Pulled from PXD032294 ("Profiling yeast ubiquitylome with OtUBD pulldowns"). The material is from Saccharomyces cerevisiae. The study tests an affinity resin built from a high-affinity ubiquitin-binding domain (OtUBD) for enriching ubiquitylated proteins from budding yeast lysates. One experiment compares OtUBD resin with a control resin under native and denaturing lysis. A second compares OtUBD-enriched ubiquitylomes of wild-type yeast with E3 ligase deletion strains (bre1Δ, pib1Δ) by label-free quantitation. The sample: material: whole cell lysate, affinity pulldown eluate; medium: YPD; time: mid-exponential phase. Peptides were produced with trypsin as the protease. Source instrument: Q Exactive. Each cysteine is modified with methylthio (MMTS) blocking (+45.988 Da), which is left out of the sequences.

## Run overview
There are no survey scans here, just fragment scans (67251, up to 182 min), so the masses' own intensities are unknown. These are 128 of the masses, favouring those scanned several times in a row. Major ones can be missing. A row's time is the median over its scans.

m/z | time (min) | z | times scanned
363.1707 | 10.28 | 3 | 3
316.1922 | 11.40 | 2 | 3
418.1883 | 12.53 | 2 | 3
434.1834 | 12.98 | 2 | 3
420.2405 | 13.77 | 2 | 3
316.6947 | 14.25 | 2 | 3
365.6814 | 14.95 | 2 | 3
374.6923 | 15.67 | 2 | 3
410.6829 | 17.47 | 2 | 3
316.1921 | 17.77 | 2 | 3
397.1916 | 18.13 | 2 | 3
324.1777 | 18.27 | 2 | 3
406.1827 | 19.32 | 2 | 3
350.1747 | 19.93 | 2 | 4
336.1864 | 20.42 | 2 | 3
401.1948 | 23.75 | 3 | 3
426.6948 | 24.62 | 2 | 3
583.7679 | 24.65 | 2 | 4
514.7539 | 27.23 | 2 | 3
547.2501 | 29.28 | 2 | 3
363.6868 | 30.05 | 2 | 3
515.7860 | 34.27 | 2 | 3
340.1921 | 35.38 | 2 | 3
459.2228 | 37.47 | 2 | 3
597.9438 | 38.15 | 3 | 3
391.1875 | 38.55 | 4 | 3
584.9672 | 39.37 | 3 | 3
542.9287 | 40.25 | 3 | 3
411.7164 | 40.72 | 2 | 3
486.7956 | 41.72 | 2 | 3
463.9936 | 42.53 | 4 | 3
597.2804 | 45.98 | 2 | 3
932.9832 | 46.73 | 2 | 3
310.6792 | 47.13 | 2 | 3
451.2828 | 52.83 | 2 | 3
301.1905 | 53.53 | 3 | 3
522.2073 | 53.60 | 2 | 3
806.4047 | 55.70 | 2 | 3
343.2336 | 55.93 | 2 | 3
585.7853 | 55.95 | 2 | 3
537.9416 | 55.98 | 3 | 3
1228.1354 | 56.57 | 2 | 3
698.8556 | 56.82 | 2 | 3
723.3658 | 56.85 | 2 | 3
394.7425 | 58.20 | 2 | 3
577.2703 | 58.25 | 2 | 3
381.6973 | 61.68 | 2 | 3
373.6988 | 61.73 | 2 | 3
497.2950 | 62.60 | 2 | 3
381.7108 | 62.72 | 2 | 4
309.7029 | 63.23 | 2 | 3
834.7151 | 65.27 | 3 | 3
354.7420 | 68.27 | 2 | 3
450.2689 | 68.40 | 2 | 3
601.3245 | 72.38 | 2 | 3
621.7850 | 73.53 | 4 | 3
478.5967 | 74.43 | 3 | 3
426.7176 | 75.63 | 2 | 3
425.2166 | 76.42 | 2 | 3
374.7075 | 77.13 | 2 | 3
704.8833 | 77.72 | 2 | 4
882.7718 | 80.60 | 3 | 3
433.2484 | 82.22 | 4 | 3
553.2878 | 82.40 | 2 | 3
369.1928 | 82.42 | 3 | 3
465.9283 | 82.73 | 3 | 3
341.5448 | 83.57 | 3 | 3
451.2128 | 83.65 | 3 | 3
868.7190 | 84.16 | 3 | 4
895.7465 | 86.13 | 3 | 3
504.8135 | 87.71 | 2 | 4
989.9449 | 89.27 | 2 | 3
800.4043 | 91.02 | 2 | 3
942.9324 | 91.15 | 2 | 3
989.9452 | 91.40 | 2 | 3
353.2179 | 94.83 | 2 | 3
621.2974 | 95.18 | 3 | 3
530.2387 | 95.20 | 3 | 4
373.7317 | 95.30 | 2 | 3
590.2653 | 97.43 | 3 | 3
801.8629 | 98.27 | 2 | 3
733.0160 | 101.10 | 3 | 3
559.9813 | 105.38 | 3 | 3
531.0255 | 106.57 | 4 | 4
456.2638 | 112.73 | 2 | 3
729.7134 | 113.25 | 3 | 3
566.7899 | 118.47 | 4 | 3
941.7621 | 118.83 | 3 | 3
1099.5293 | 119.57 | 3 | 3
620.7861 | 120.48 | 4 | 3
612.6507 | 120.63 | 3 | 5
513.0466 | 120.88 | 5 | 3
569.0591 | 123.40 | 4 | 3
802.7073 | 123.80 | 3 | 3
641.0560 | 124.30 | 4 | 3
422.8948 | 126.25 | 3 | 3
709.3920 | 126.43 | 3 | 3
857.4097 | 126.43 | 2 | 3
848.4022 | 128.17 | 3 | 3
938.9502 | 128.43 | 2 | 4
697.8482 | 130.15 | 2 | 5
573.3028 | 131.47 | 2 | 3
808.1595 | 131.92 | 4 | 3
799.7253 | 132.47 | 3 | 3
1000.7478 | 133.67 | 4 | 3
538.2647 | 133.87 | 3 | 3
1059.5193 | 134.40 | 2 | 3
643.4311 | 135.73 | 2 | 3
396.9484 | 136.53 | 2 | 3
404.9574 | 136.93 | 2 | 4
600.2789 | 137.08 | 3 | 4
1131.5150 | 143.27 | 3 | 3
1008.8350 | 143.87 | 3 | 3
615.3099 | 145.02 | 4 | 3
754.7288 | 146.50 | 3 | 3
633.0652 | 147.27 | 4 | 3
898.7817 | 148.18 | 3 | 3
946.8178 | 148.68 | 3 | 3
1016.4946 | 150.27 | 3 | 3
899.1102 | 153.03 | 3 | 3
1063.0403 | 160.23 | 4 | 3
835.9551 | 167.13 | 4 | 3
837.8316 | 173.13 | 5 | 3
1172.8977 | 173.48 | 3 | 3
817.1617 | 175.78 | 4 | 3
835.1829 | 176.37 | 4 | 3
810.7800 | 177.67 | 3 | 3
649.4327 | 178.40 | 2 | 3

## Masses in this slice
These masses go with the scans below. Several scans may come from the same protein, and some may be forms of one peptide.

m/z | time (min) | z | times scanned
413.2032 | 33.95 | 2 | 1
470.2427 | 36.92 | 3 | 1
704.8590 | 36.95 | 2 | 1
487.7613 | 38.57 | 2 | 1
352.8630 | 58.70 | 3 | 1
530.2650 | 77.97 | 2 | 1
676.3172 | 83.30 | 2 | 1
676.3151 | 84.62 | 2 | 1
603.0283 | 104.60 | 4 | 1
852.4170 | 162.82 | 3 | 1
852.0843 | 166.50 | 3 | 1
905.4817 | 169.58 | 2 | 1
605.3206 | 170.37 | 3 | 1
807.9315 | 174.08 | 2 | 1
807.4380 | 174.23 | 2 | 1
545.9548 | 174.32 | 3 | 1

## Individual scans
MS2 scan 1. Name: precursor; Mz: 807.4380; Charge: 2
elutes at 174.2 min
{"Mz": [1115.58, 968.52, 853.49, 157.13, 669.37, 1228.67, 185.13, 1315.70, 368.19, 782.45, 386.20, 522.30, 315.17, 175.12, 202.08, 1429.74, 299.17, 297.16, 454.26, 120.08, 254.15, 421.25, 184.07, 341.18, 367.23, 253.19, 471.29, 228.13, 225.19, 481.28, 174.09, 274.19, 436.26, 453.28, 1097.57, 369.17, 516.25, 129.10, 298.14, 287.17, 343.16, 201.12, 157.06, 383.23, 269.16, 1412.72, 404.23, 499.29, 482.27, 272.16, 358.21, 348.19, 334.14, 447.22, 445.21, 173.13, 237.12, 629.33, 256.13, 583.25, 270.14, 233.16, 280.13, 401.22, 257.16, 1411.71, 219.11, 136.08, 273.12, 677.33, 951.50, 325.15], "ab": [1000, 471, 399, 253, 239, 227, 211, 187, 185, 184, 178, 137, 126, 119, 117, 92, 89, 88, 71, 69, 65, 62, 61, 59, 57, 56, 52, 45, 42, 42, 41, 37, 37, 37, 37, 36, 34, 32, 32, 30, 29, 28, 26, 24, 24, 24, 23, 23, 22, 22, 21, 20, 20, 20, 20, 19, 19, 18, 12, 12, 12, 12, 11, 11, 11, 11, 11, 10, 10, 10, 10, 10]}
Rank 1: ALNSLFDALFTFVR - high
Source protein: Isoleucine--tRNA ligase, cytoplasmic (ILS1, P09436)
Peak labels:
120.08	imm F
157.13	a_2+
173.13	internal SL-CO
174.09	internal NS-CO
175.12	y_1+
184.07	internal NS-H2O
185.13	b_2+
201.12	internal SL
202.08	internal NS
228.13	internal LN
257.16	y_2-NH3+
274.19	y_2+
297.16	internal LNS-H2O
299.17	b_3+
315.17	internal LNS
334.14	internal FDA
348.19	internal SLF
358.21	a_4+
368.19	b_4-H2O+
369.17	b_4-NH3+
386.20	b_4+
404.23	y_3-NH3+
421.25	y_3+
447.22	internal LFDA
471.29	a_5+
481.28	b_5-H2O+
499.29	b_5+
522.30	y_4+
629.33	b_6-NH3+
669.37	y_5+
782.45	y_6+
853.49	y_7+
968.52	y_8+
1097.57	y_9-H2O+
1115.58	y_9+
1228.67	y_10+
1315.70	y_11+
1412.72	y_12-NH3+
1429.74	y_12+

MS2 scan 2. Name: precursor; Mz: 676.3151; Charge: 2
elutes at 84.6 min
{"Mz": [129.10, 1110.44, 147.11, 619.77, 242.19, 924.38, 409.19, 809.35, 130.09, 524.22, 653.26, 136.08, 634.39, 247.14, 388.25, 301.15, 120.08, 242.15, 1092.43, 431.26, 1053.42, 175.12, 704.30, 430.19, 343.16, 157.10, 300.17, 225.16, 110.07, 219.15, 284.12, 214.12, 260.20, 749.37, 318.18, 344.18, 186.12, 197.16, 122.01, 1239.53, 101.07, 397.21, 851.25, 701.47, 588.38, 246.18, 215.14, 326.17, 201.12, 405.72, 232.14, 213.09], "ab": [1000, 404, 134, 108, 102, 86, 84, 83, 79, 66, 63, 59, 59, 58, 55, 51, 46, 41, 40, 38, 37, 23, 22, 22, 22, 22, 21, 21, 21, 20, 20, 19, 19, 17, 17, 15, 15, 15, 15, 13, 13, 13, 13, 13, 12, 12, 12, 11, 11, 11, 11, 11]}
Rank 1: LKGEN[Deamidated]GVEDCLK - high
Source protein: Isoleucine--tRNA ligase, cytoplasmic (ILS1, P09436)
Peak labels:
129.10	y_1-H2O+
130.09	y_1-NH3+
147.11	y_1+
157.10	internal GV
186.12	internal KG
225.16	b_2-NH3+
242.19	b_2+
260.20	y_2+
409.19	y_3+
430.19	internal KGEN[Deamidated]
524.22	y_4+
619.77	y_11++
653.26	y_5+
809.35	y_7+
924.38	y_8+
1053.42	y_9+
1092.43	b_10+
1110.44	y_10+

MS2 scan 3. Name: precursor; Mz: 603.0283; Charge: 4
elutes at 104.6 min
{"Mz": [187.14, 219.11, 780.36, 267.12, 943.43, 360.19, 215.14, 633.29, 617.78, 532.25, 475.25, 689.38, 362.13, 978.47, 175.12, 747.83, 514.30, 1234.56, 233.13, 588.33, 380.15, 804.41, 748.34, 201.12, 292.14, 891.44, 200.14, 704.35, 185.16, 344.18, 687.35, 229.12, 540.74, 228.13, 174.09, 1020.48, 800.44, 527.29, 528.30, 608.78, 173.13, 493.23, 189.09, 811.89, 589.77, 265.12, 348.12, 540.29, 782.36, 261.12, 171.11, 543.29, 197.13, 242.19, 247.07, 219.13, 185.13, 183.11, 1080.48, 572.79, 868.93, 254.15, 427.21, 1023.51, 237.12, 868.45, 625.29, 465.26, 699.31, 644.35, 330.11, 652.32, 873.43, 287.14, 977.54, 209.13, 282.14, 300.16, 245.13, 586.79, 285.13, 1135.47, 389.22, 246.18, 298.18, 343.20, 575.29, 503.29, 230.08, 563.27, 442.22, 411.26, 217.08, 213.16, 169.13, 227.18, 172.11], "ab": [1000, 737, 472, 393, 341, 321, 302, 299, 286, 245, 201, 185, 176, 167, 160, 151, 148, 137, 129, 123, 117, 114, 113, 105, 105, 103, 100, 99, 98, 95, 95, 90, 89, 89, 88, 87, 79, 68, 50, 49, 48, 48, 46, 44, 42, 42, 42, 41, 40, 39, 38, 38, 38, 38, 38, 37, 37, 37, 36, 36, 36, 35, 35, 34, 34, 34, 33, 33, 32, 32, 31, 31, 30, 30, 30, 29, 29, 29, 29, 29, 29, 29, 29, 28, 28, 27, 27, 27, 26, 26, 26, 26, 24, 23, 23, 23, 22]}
Rank 1: YMDTYLKPYPGHYFTGDGAGR - high
Source protein: Acetyl-coenzyme A synthetase 2 (ACS2, P52910)
Peak labels:
175.12	y_1+
230.08	internal GDG
267.12	a_2+
292.14	internal PGH
330.11	internal MDT-H2O
348.12	internal MDT
360.19	y_4+
362.13	internal DTY-H2O
380.15	internal DTY
389.22	internal KPY
493.23	internal DTYL
532.25	y_6+
540.74	y_10++
608.78	y_12-H2O++
617.78	y_12++
633.29	y_7+
699.31	y_13++
747.83	y_14++
780.36	y_8+
811.89	y_15++
868.45	y_16++
943.43	y_9+
1080.48	y_10+
1234.56	y_12+

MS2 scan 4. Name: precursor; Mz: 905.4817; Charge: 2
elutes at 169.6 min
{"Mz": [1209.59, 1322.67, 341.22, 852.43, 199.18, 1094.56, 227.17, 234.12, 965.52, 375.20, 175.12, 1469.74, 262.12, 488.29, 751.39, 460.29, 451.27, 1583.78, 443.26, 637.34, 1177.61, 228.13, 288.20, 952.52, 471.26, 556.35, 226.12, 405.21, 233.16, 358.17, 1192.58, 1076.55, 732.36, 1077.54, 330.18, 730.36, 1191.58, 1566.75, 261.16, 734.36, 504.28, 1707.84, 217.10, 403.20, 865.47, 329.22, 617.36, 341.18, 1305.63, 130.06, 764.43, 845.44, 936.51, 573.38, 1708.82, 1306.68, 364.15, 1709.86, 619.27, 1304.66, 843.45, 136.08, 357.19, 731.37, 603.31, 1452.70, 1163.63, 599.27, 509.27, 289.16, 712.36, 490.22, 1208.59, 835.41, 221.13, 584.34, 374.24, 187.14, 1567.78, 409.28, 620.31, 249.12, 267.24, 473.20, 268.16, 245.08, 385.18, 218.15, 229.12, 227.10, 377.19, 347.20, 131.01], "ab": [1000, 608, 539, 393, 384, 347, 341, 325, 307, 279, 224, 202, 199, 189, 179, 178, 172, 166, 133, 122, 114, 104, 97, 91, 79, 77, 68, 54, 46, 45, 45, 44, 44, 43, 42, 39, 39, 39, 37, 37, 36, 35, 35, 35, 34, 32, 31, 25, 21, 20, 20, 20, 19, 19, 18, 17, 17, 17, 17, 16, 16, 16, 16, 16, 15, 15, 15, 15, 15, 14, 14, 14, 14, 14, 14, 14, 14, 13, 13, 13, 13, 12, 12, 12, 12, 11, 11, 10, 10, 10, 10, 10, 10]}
Rank 1: LLNFIDELTNWYIR - high
Source protein: Isoleucine--tRNA ligase, cytoplasmic (ILS1, P09436)
Peak labels:
136.08	imm Y
175.12	y_1+
199.18	a_2+
227.17	b_2+
228.13	internal LN
229.12	internal ID
233.16	internal FI-CO
234.12	internal NF-CO
245.08	internal DE
261.16	internal FI
262.12	internal NF
288.20	y_2+
341.22	b_3+
375.20	internal LNF
451.27	y_3+
460.29	a_4+
471.26	b_4-NH3+
488.29	b_4+
584.34	b_5-NH3+
620.31	y_4-NH3+
637.34	y_4+
734.36	y_5-NH3+
751.39	y_5+
835.41	y_6-NH3+
845.44	b_7+
852.43	y_6+
965.52	y_7+
1076.55	y_8-H2O+
1094.56	y_8+
1191.58	y_9-H2O+
1192.58	y_9-H2O+ iso1
1209.59	y_9+
1304.66	y_10-H2O+
1305.63	y_10-NH3+
1322.67	y_10+
1452.70	y_11-NH3+
1469.74	y_11+
1566.75	y_12-NH3+
1583.78	y_12+

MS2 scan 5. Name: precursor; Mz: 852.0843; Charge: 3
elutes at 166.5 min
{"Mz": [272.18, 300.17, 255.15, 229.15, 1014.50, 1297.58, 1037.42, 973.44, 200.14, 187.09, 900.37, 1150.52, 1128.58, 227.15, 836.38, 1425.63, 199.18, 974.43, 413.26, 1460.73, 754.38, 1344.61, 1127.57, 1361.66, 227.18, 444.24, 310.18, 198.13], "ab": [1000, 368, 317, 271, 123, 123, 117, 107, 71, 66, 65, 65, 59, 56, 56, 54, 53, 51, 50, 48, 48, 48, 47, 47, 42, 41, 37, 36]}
Rank 1: WILASMQSLVQFIHEEM[Oxidation]GQYK - fairly high
Source protein: Isoleucine--tRNA ligase, cytoplasmic (ILS1, P09436)
Peak labels:
199.18	internal IL-CO
227.18	internal IL
272.18	a_2+
300.17	b_2+
310.18	y_2+
413.26	b_3+
836.38	y_7-CH4SO+
900.37	y_7+
1037.42	y_8+
1150.52	y_9+
1297.58	y_10+
1425.63	y_11+

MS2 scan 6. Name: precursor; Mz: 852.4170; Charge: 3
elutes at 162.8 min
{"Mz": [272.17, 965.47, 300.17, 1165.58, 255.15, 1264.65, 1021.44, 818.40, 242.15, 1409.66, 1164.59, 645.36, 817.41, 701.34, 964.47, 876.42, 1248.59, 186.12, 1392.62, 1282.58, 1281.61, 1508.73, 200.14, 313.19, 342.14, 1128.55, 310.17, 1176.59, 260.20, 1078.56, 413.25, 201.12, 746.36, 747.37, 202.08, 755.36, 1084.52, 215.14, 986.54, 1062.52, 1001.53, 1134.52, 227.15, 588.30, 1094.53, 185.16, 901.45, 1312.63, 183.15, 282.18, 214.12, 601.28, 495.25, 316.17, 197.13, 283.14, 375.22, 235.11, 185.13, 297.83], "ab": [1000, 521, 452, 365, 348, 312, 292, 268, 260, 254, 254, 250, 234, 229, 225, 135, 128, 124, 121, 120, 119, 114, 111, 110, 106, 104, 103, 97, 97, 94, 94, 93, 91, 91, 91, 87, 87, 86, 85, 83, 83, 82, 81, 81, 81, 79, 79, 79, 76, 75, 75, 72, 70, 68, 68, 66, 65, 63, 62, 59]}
Rank 1: WILASM[Oxidation]Q[Deamidated]SLVQFIHEEMGQYK - low; WILASM[Oxidation]QSLVQFIHEEMGQYK with an M+1 precursor - low
Source protein: Isoleucine--tRNA ligase, cytoplasmic (ILS1, P09436)
Peak labels, taking the likeliest candidate:
272.17	a_2+
300.17	b_2+
310.17	y_2+
413.25	b_3+
495.25	y_4+
746.36	y_12-NH3++
965.47	b_16++
1021.44	y_8+
1128.55	y_19++
1134.52	y_9+
1176.59	y_20-NH3++
1281.61	y_10+
1392.62	y_11-NH3+
1409.66	y_11+
1508.73	y_12+

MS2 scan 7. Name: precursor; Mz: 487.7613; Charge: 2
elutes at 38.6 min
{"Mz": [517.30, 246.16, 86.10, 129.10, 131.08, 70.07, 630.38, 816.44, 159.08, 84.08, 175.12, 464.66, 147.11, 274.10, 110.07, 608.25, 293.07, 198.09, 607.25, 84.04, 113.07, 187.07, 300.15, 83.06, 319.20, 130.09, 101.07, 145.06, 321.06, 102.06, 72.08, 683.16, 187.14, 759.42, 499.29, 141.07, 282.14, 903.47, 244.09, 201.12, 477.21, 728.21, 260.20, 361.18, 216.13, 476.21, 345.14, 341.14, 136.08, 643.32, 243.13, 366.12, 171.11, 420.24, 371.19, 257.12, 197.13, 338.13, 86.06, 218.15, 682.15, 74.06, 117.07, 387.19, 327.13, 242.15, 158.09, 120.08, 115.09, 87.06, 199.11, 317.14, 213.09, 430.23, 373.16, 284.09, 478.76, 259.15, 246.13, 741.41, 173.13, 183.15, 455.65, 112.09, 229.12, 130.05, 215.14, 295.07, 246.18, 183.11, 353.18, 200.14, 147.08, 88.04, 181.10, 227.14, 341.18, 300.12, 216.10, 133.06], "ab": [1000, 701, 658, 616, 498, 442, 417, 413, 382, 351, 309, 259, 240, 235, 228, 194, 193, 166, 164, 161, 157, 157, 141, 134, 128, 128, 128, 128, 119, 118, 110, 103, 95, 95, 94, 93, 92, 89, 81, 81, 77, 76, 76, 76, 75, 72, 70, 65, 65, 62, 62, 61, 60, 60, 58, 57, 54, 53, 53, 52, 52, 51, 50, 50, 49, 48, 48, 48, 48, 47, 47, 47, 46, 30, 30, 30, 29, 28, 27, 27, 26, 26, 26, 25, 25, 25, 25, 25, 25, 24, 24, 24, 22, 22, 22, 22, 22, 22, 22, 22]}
Rank 1: ASGELPTTAK - high
Source protein: Glutamate--cysteine ligase (GSH1, P32477)
Peak labels:
70.07	imm P
74.06	imm T
84.04	imm E-H2O
84.08	imm K-NH3
86.10	imm L/I
102.06	imm E
117.07	internal SG-CO
129.10	y_1-H2O+
130.09	y_1-NH3+
131.08	a_2+
141.07	b_2-H2O+
145.06	internal SG
147.11	y_1+
159.08	b_2+
171.11	internal PT-CO
181.10	internal PT-H2O
187.07	internal GE
198.09	b_3-H2O+
199.11	internal PT
200.14	y_2-H2O+
201.12	y_2-NH3+
215.14	internal EL-CO
216.10	b_3+
218.15	y_2+
243.13	internal EL
259.15	y_5++
274.10	internal SGE
282.14	internal GEL-H2O
300.15	internal GEL
317.14	a_4+
319.20	y_3+
327.13	b_4-H2O+
345.14	b_4+
371.19	internal PTTA
387.19	internal SGEL
420.24	y_4+
499.29	y_5-H2O+
517.30	y_5+
630.38	y_6+
741.41	y_7-H2O+
759.42	y_7+
816.44	y_8+
903.47	y_9+

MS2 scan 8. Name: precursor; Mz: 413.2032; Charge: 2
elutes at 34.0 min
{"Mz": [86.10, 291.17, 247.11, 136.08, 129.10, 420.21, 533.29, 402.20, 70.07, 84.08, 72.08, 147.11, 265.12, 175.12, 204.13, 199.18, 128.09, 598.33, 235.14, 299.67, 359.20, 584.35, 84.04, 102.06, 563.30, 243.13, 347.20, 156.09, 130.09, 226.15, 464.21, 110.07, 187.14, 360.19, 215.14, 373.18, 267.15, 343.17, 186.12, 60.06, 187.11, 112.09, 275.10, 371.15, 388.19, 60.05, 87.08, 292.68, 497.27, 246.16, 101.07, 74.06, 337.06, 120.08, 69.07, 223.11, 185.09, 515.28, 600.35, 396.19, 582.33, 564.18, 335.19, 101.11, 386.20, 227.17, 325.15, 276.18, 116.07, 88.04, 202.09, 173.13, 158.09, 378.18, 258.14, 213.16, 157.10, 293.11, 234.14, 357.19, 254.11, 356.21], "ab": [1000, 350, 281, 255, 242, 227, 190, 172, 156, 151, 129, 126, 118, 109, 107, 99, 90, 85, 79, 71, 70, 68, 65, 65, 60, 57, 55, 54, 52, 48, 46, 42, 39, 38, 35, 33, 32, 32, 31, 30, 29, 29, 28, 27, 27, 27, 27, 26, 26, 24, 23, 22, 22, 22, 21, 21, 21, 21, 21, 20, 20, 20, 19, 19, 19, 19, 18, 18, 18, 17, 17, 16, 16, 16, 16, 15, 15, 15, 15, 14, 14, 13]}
Rank 1: EYLESGK - low; EYIESGK - low
Source protein: Isoleucine--tRNA ligase, cytoplasmic (ILS1, P09436) (or a close relative)
Peak labels, taking the likeliest candidate:
60.05	imm S
84.04	imm E-H2O
84.08	imm K-NH3
86.10	imm L/I
101.11	imm K
102.06	a_1+
129.10	y_1-H2O+
130.09	y_1-NH3+
136.08	imm Y
147.11	y_1+
186.12	y_2-H2O+
187.11	y_2-NH3+
204.13	y_2+
215.14	internal LE-CO
243.13	internal LE
258.14	y_5-H2O++
265.12	a_2+
267.15	y_5++
275.10	b_2-H2O+
291.17	y_3+
293.11	b_2+
388.19	b_3-H2O+
402.20	y_4-H2O+
420.21	y_4+
515.28	y_5-H2O+
533.29	y_5+

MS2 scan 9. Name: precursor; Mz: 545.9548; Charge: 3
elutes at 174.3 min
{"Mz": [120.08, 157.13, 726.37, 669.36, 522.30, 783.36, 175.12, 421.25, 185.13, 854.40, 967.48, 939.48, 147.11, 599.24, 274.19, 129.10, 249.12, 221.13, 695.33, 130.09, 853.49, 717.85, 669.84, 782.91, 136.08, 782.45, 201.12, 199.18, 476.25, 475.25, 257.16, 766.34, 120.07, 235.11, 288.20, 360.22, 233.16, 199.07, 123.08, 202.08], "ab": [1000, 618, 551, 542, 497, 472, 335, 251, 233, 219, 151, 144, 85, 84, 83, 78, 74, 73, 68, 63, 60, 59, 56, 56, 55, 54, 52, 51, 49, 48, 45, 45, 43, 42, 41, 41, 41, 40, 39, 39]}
Relative to scan 1, the neutral mass is about 21.98 Da heavier. Recurring here: that scan's b_2+, y_1+, y_2+, y_3+, y_4+, y_5+, y_6+ and y_7+.
Rank 1: ALNSLFDALFTFVR with a sodium ion in place of a proton (+21.982 Da); the site is not settled - fairly high
Source protein: Isoleucine--tRNA ligase, cytoplasmic (ILS1, P09436)
Peak labels:
120.08	imm F
157.13	a_2+
175.12	y_1+
185.13	b_2+
201.12	internal SL
202.08	internal NS
221.13	internal FT-CO
249.12	internal FT
257.16	y_2-NH3+
274.19	y_2+
421.25	y_3+
522.30	y_4+
669.36	y_5+
717.85	y_12-NH3++
726.37	y_12++
766.34	b_7-NH3+
782.45	y_6+
782.91	y_13++
783.36	b_7+
853.49	y_7+
854.40	b_8+
939.48	a_9+
967.48	b_9+

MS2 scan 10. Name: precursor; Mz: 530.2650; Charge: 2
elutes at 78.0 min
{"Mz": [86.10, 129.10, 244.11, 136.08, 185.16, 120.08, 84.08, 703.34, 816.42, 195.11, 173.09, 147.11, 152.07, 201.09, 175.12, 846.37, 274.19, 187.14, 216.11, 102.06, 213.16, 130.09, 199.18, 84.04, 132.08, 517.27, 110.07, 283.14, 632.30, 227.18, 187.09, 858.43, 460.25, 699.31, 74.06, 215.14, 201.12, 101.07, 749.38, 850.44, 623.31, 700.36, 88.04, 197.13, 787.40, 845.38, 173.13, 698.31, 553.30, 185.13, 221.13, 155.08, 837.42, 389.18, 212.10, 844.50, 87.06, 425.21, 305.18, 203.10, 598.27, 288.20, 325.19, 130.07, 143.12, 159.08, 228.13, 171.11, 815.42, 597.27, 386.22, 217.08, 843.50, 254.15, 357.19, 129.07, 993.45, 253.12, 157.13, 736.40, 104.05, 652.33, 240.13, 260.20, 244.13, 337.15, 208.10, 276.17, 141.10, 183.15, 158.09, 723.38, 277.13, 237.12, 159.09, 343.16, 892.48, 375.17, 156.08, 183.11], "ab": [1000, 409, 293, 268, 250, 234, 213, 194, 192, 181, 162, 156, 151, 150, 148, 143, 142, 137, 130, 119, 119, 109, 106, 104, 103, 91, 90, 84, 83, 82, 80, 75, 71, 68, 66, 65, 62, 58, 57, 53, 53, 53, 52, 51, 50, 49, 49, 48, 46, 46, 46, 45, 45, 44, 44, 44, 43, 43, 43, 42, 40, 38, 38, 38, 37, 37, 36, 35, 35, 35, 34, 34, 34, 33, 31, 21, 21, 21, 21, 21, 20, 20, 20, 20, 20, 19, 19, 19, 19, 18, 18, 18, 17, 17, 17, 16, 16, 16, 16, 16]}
Rank 1: GWLADQDVR - high
Source protein: Glutamate--cysteine ligase (GSH1, P32477)
Peak labels:
84.04	imm Q-NH3
86.10	imm L/I
88.04	imm D
101.07	imm Q
158.09	y_1-NH3+
159.09	imm W
175.12	y_1+
216.11	a_2+
244.11	b_2+
274.19	y_2+
343.16	internal QDV
357.19	b_3+
517.27	y_4+
632.30	y_5+
703.34	y_6+
816.42	y_7+

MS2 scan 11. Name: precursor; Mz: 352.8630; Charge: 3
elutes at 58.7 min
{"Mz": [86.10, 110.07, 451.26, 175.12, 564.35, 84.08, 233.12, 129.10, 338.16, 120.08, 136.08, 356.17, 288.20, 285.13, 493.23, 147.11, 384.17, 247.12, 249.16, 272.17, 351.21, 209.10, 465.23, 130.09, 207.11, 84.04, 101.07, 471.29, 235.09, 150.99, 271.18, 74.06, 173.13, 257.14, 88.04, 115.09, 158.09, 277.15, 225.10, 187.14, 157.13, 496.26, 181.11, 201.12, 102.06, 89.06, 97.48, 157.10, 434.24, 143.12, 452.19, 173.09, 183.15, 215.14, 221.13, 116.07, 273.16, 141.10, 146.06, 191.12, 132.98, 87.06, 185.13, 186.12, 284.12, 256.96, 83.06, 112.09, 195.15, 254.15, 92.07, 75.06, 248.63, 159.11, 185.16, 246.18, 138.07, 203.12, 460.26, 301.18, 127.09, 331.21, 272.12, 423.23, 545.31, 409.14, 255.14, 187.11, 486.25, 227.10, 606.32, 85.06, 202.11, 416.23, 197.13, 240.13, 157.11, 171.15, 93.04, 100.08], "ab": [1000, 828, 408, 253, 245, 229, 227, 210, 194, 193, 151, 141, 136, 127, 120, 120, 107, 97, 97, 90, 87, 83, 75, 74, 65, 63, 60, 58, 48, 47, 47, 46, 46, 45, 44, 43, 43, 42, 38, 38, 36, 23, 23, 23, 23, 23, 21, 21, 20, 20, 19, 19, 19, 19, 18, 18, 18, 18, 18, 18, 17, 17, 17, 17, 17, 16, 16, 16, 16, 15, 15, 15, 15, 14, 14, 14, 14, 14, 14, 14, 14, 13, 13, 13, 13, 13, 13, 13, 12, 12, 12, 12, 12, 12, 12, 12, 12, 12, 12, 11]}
Rank 1: HFAHLYIR - high
Source protein: Glutamate--cysteine ligase (GSH1, P32477)
Peak labels:
86.10	imm L/I
110.07	imm H
112.09	imm R-NH3
120.08	imm F
136.08	imm Y
157.11	y_1-H2O+
158.09	y_1-NH3+
175.12	y_1+
181.11	internal AH-CO
209.10	internal AH
247.12	b_4++
249.16	internal LY-CO
257.14	a_2+
271.18	y_2-NH3+
277.15	internal LY
285.13	b_2+
288.20	y_2+
338.16	b_3-H2O+
351.21	y_5++
356.17	b_3+
434.24	y_3-NH3+
451.26	y_3+
460.26	y_7++
465.23	a_4+
493.23	b_4+
564.35	y_4+

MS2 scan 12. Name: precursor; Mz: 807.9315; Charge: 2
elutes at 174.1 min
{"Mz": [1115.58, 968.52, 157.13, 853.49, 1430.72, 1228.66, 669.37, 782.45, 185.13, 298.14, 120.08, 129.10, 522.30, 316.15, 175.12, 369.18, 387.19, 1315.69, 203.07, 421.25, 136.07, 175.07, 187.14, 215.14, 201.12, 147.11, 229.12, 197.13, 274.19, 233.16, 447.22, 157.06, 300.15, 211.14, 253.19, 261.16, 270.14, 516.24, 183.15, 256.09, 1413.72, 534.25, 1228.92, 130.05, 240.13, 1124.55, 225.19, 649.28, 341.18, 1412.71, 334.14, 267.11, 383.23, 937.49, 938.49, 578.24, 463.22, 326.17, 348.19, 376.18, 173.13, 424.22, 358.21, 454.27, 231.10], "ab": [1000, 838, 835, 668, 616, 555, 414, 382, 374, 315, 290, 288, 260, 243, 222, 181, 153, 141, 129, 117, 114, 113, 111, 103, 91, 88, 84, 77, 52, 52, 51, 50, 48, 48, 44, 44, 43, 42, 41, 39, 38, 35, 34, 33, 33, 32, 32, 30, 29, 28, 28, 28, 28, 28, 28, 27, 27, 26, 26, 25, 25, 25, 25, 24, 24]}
Against scan 1, this peptide measures about 0.99 Da heavier. Recurring here: scan 1's y_4+, y_5+, y_6+, y_7+, y_8+, y_9+, y_10+ and y_11+. Moved by the same mass: that scan's b_3+ to 300.15, b_4+ to 387.19, y_12+ to 1430.72.
Rank 1: ALN[Deamidated]SLFDALFTFVR - high
Source protein: Isoleucine--tRNA ligase, cytoplasmic (ILS1, P09436)
Peak labels:
120.08	imm F
157.13	a_2+
173.13	internal SL-CO
175.07	internal N[Deamidated]S-CO
175.12	y_1+
185.13	b_2+
201.12	internal SL
203.07	internal N[Deamidated]S
229.12	internal LN[Deamidated]
233.16	internal LF-CO
261.16	internal LF
274.19	y_2+
298.14	internal LN[Deamidated]S-H2O
300.15	b_3+
316.15	internal LN[Deamidated]S
334.14	internal FDA
348.19	internal SLF
369.18	b_4-H2O+
376.18	internal LFD
387.19	b_4+
421.25	y_3+
447.22	internal LFDA
463.22	internal N[Deamidated]SLF
522.30	y_4+
669.37	y_5+
782.45	y_6+
853.49	y_7+
968.52	y_8+
1115.58	y_9+
1228.66	y_10+
1315.69	y_11+
1412.71	y_12-H2O+
1413.72	y_12-H2O+ iso1
1430.72	y_12+

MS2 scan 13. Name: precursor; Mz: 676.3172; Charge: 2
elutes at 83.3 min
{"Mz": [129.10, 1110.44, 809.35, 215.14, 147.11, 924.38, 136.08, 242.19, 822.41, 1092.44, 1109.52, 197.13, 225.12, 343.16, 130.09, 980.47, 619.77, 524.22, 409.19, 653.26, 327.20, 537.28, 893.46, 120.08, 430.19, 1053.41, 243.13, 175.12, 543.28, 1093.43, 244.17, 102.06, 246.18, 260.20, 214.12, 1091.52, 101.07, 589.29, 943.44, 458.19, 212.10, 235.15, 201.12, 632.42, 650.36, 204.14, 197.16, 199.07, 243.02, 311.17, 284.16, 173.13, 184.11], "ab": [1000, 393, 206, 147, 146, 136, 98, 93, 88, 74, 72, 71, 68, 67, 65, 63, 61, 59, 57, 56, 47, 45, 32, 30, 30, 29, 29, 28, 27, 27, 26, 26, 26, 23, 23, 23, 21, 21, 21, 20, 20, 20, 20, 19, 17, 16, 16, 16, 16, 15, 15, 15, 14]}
The same precursor as scan 2. Recurring here: scan 2's y_3+, y_4+, y_5+, y_7+, y_8+, y_9+, y_10+ and y_11++.
Rank 1: LKGEN[Deamidated]GVEDCLK - high
Source protein: Isoleucine--tRNA ligase, cytoplasmic (ILS1, P09436)
Peak labels:
102.06	imm E
129.10	y_1-H2O+
130.09	y_1-NH3+
147.11	y_1+
242.19	b_2+
260.20	y_2+
409.19	y_3+
430.19	internal KGEN[Deamidated]
524.22	y_4+
543.28	b_5+
619.77	y_11++
653.26	y_5+
809.35	y_7+
924.38	y_8+
943.44	b_9+
1053.41	y_9+
1092.44	b_10+
1093.43	y_10-NH3+
1110.44	y_10+

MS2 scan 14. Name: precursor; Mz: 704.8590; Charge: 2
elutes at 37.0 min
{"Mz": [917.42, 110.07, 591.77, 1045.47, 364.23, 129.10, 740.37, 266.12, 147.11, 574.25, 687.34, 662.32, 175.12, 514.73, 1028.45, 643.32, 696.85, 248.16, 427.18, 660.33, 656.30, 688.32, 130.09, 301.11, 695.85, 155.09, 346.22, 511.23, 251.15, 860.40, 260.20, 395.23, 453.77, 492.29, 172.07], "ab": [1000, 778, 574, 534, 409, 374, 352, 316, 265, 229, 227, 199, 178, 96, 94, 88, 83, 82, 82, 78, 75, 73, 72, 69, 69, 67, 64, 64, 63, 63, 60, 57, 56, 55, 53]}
Rank 1: LLHQGGFSHQER - high
Source protein: Guanine nucleotide-binding protein alpha-1 subunit (GPA1, P08539)
Peak labels:
110.07	imm H
175.12	y_1+
251.15	internal LH
266.12	internal HQ
346.22	b_3-H2O+
364.23	b_3+
492.29	b_4+
514.73	y_9-NH3++
591.77	y_10++
656.30	y_5+
695.85	prec-H2O++
860.40	y_7+
917.42	y_8+
1028.45	y_9-NH3+
1045.47	y_9+

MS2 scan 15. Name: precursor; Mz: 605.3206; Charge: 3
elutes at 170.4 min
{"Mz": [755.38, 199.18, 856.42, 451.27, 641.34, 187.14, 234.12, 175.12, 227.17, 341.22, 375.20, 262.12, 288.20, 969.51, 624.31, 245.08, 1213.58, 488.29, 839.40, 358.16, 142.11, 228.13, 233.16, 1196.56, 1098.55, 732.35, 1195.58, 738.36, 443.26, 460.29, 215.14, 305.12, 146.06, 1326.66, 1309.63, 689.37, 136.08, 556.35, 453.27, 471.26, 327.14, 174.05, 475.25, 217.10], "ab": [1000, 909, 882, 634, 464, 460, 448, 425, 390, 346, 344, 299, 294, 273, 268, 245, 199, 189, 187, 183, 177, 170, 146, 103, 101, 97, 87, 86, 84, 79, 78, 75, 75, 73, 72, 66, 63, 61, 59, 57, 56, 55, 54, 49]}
Against scan 4, this peptide measures about 3.99 Da heavier. Shared peaks include scan 4's b_2+, b_3+, b_4+, y_1+, y_2+ and y_3+. Shifted by that mass: that scan's y_4+ to 641.34, y_5+ to 755.38, y_6+ to 856.42, y_7+ to 969.51, y_8+ to 1098.55.
Rank 1: LLNFIDELTNW[Trp->Kynurenin]YIR - fairly high
Source protein: Isoleucine--tRNA ligase, cytoplasmic (ILS1, P09436)
Peak labels:
136.08	imm Y
175.12	y_1+
187.14	internal LT-CO
199.18	a_2+
215.14	internal LT
227.17	b_2+
228.13	internal LN
234.12	internal NF-CO
245.08	internal DE
262.12	internal NF
288.20	y_2+
305.12	internal NW[Trp->Kynurenin]
341.22	b_3+
358.16	internal IDE
375.20	internal LNF
451.27	y_3+
471.26	b_4-NH3+
488.29	b_4+
624.31	y_4-NH3+
641.34	y_4+
738.36	y_5-NH3+
755.38	y_5+
839.40	y_6-NH3+
856.42	y_6+
969.51	y_7+
1098.55	y_8+
1195.58	y_9-H2O+
1196.56	y_9-NH3+
1213.58	y_9+
1326.66	y_10+

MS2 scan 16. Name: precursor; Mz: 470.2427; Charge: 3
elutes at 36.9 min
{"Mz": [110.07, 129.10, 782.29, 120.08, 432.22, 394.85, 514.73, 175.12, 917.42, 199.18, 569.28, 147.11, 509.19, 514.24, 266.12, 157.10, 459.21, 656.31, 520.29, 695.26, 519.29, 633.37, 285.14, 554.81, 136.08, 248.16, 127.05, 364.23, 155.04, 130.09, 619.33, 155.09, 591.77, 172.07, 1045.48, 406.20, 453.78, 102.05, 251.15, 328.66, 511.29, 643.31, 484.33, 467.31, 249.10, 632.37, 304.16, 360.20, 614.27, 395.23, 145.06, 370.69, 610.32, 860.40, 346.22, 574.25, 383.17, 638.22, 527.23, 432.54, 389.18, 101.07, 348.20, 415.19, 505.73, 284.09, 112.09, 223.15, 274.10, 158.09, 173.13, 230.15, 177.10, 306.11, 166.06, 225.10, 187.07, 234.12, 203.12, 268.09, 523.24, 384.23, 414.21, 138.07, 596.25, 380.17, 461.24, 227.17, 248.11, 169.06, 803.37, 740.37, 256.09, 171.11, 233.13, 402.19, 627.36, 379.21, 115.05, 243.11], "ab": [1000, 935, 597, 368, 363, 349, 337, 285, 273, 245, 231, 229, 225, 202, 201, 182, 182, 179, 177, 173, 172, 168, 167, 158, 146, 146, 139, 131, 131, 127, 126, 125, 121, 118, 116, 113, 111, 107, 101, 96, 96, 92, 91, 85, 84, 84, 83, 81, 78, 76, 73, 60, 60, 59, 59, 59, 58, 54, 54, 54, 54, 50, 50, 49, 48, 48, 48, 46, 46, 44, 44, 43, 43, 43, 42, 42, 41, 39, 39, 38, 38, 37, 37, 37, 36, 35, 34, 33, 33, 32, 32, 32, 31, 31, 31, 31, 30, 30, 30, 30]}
The same neutral mass as scan 14, in a different charge state and at about the same time. Shared peaks include that scan's b_3+, y_1+, y_5+, y_7+, y_8+, y_9+ and y_10++.
Rank 1: LLHQGGFSHQER - high
Source protein: Guanine nucleotide-binding protein alpha-1 subunit (GPA1, P08539)
Peak labels:
101.07	imm Q
102.05	imm E
110.07	imm H
112.09	imm R-NH3
120.08	imm F
158.09	y_1-NH3+
175.12	y_1+
199.18	a_2+
227.17	b_2+
243.11	internal QGG
285.14	y_4++
304.16	y_2+
328.66	y_5++
346.22	b_3-H2O+
364.23	b_3+
379.21	internal LHQ
380.17	internal HQGG
394.85	y_10+++
402.19	y_6++
414.21	y_3-H2O+
415.19	y_3-NH3+
432.22	y_3+
432.54	y_11+++
459.21	y_8++
514.24	y_9-H2O++
514.73	y_9-NH3++
523.24	y_9++
569.28	y_4+
591.77	y_10++
656.31	y_5+
803.37	y_6+
860.40	y_7+
917.42	y_8+
1045.48	y_9+

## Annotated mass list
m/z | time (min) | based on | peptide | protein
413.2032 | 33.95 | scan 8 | EYLESGK (I or L uncertain) | ILS1 (or a close relative)
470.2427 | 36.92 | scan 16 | LLHQGGFSHQER | GPA1
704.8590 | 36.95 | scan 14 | LLHQGGFSHQER | GPA1
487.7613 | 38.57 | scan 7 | ASGELPTTAK | GSH1
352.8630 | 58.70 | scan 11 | HFAHLYIR | GSH1
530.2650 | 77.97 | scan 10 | GWLADQDVR | GSH1
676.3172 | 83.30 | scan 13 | LKGEN[Deamidated]GVEDCLK | ILS1
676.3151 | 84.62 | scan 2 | LKGEN[Deamidated]GVEDCLK | ILS1
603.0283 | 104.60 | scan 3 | YMDTYLKPYPGHYFTGDGAGR | ACS2
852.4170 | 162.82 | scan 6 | WILASM[Oxidation]Q[Deamidated]SLVQFIHEEMGQYK (uncertain) | ILS1
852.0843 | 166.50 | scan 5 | WILASMQSLVQFIHEEM[Oxidation]GQYK | ILS1
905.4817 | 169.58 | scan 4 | LLNFIDELTNWYIR | ILS1
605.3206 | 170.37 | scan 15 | LLNFIDELTNW[Trp->Kynurenin]YIR | ILS1
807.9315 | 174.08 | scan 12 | ALN[Deamidated]SLFDALFTFVR | ILS1
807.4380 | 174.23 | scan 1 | ALNSLFDALFTFVR | ILS1
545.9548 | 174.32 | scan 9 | ALNSLFDALFTFVR with a sodium ion in place of a proton (+21.982 Da); the site is not settled | ILS1

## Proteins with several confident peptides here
- Scans 1, 2, 4, 5, 6, 8, 9, 12, 13 and 15: 5 peptides of Isoleucine--tRNA ligase, cytoplasmic (ILS1, P09436). These scans cover residues 695-715, 723-736, 742-767 and 928-934 of its 1072 residues. 1 of the peptides could also come from a close relative.
- Scans 7, 10 and 11: 3 peptides of Glutamate--cysteine ligase (GSH1, P32477). These scans cover residues 305-313, 409-416 and 603-612 of its 678 residues.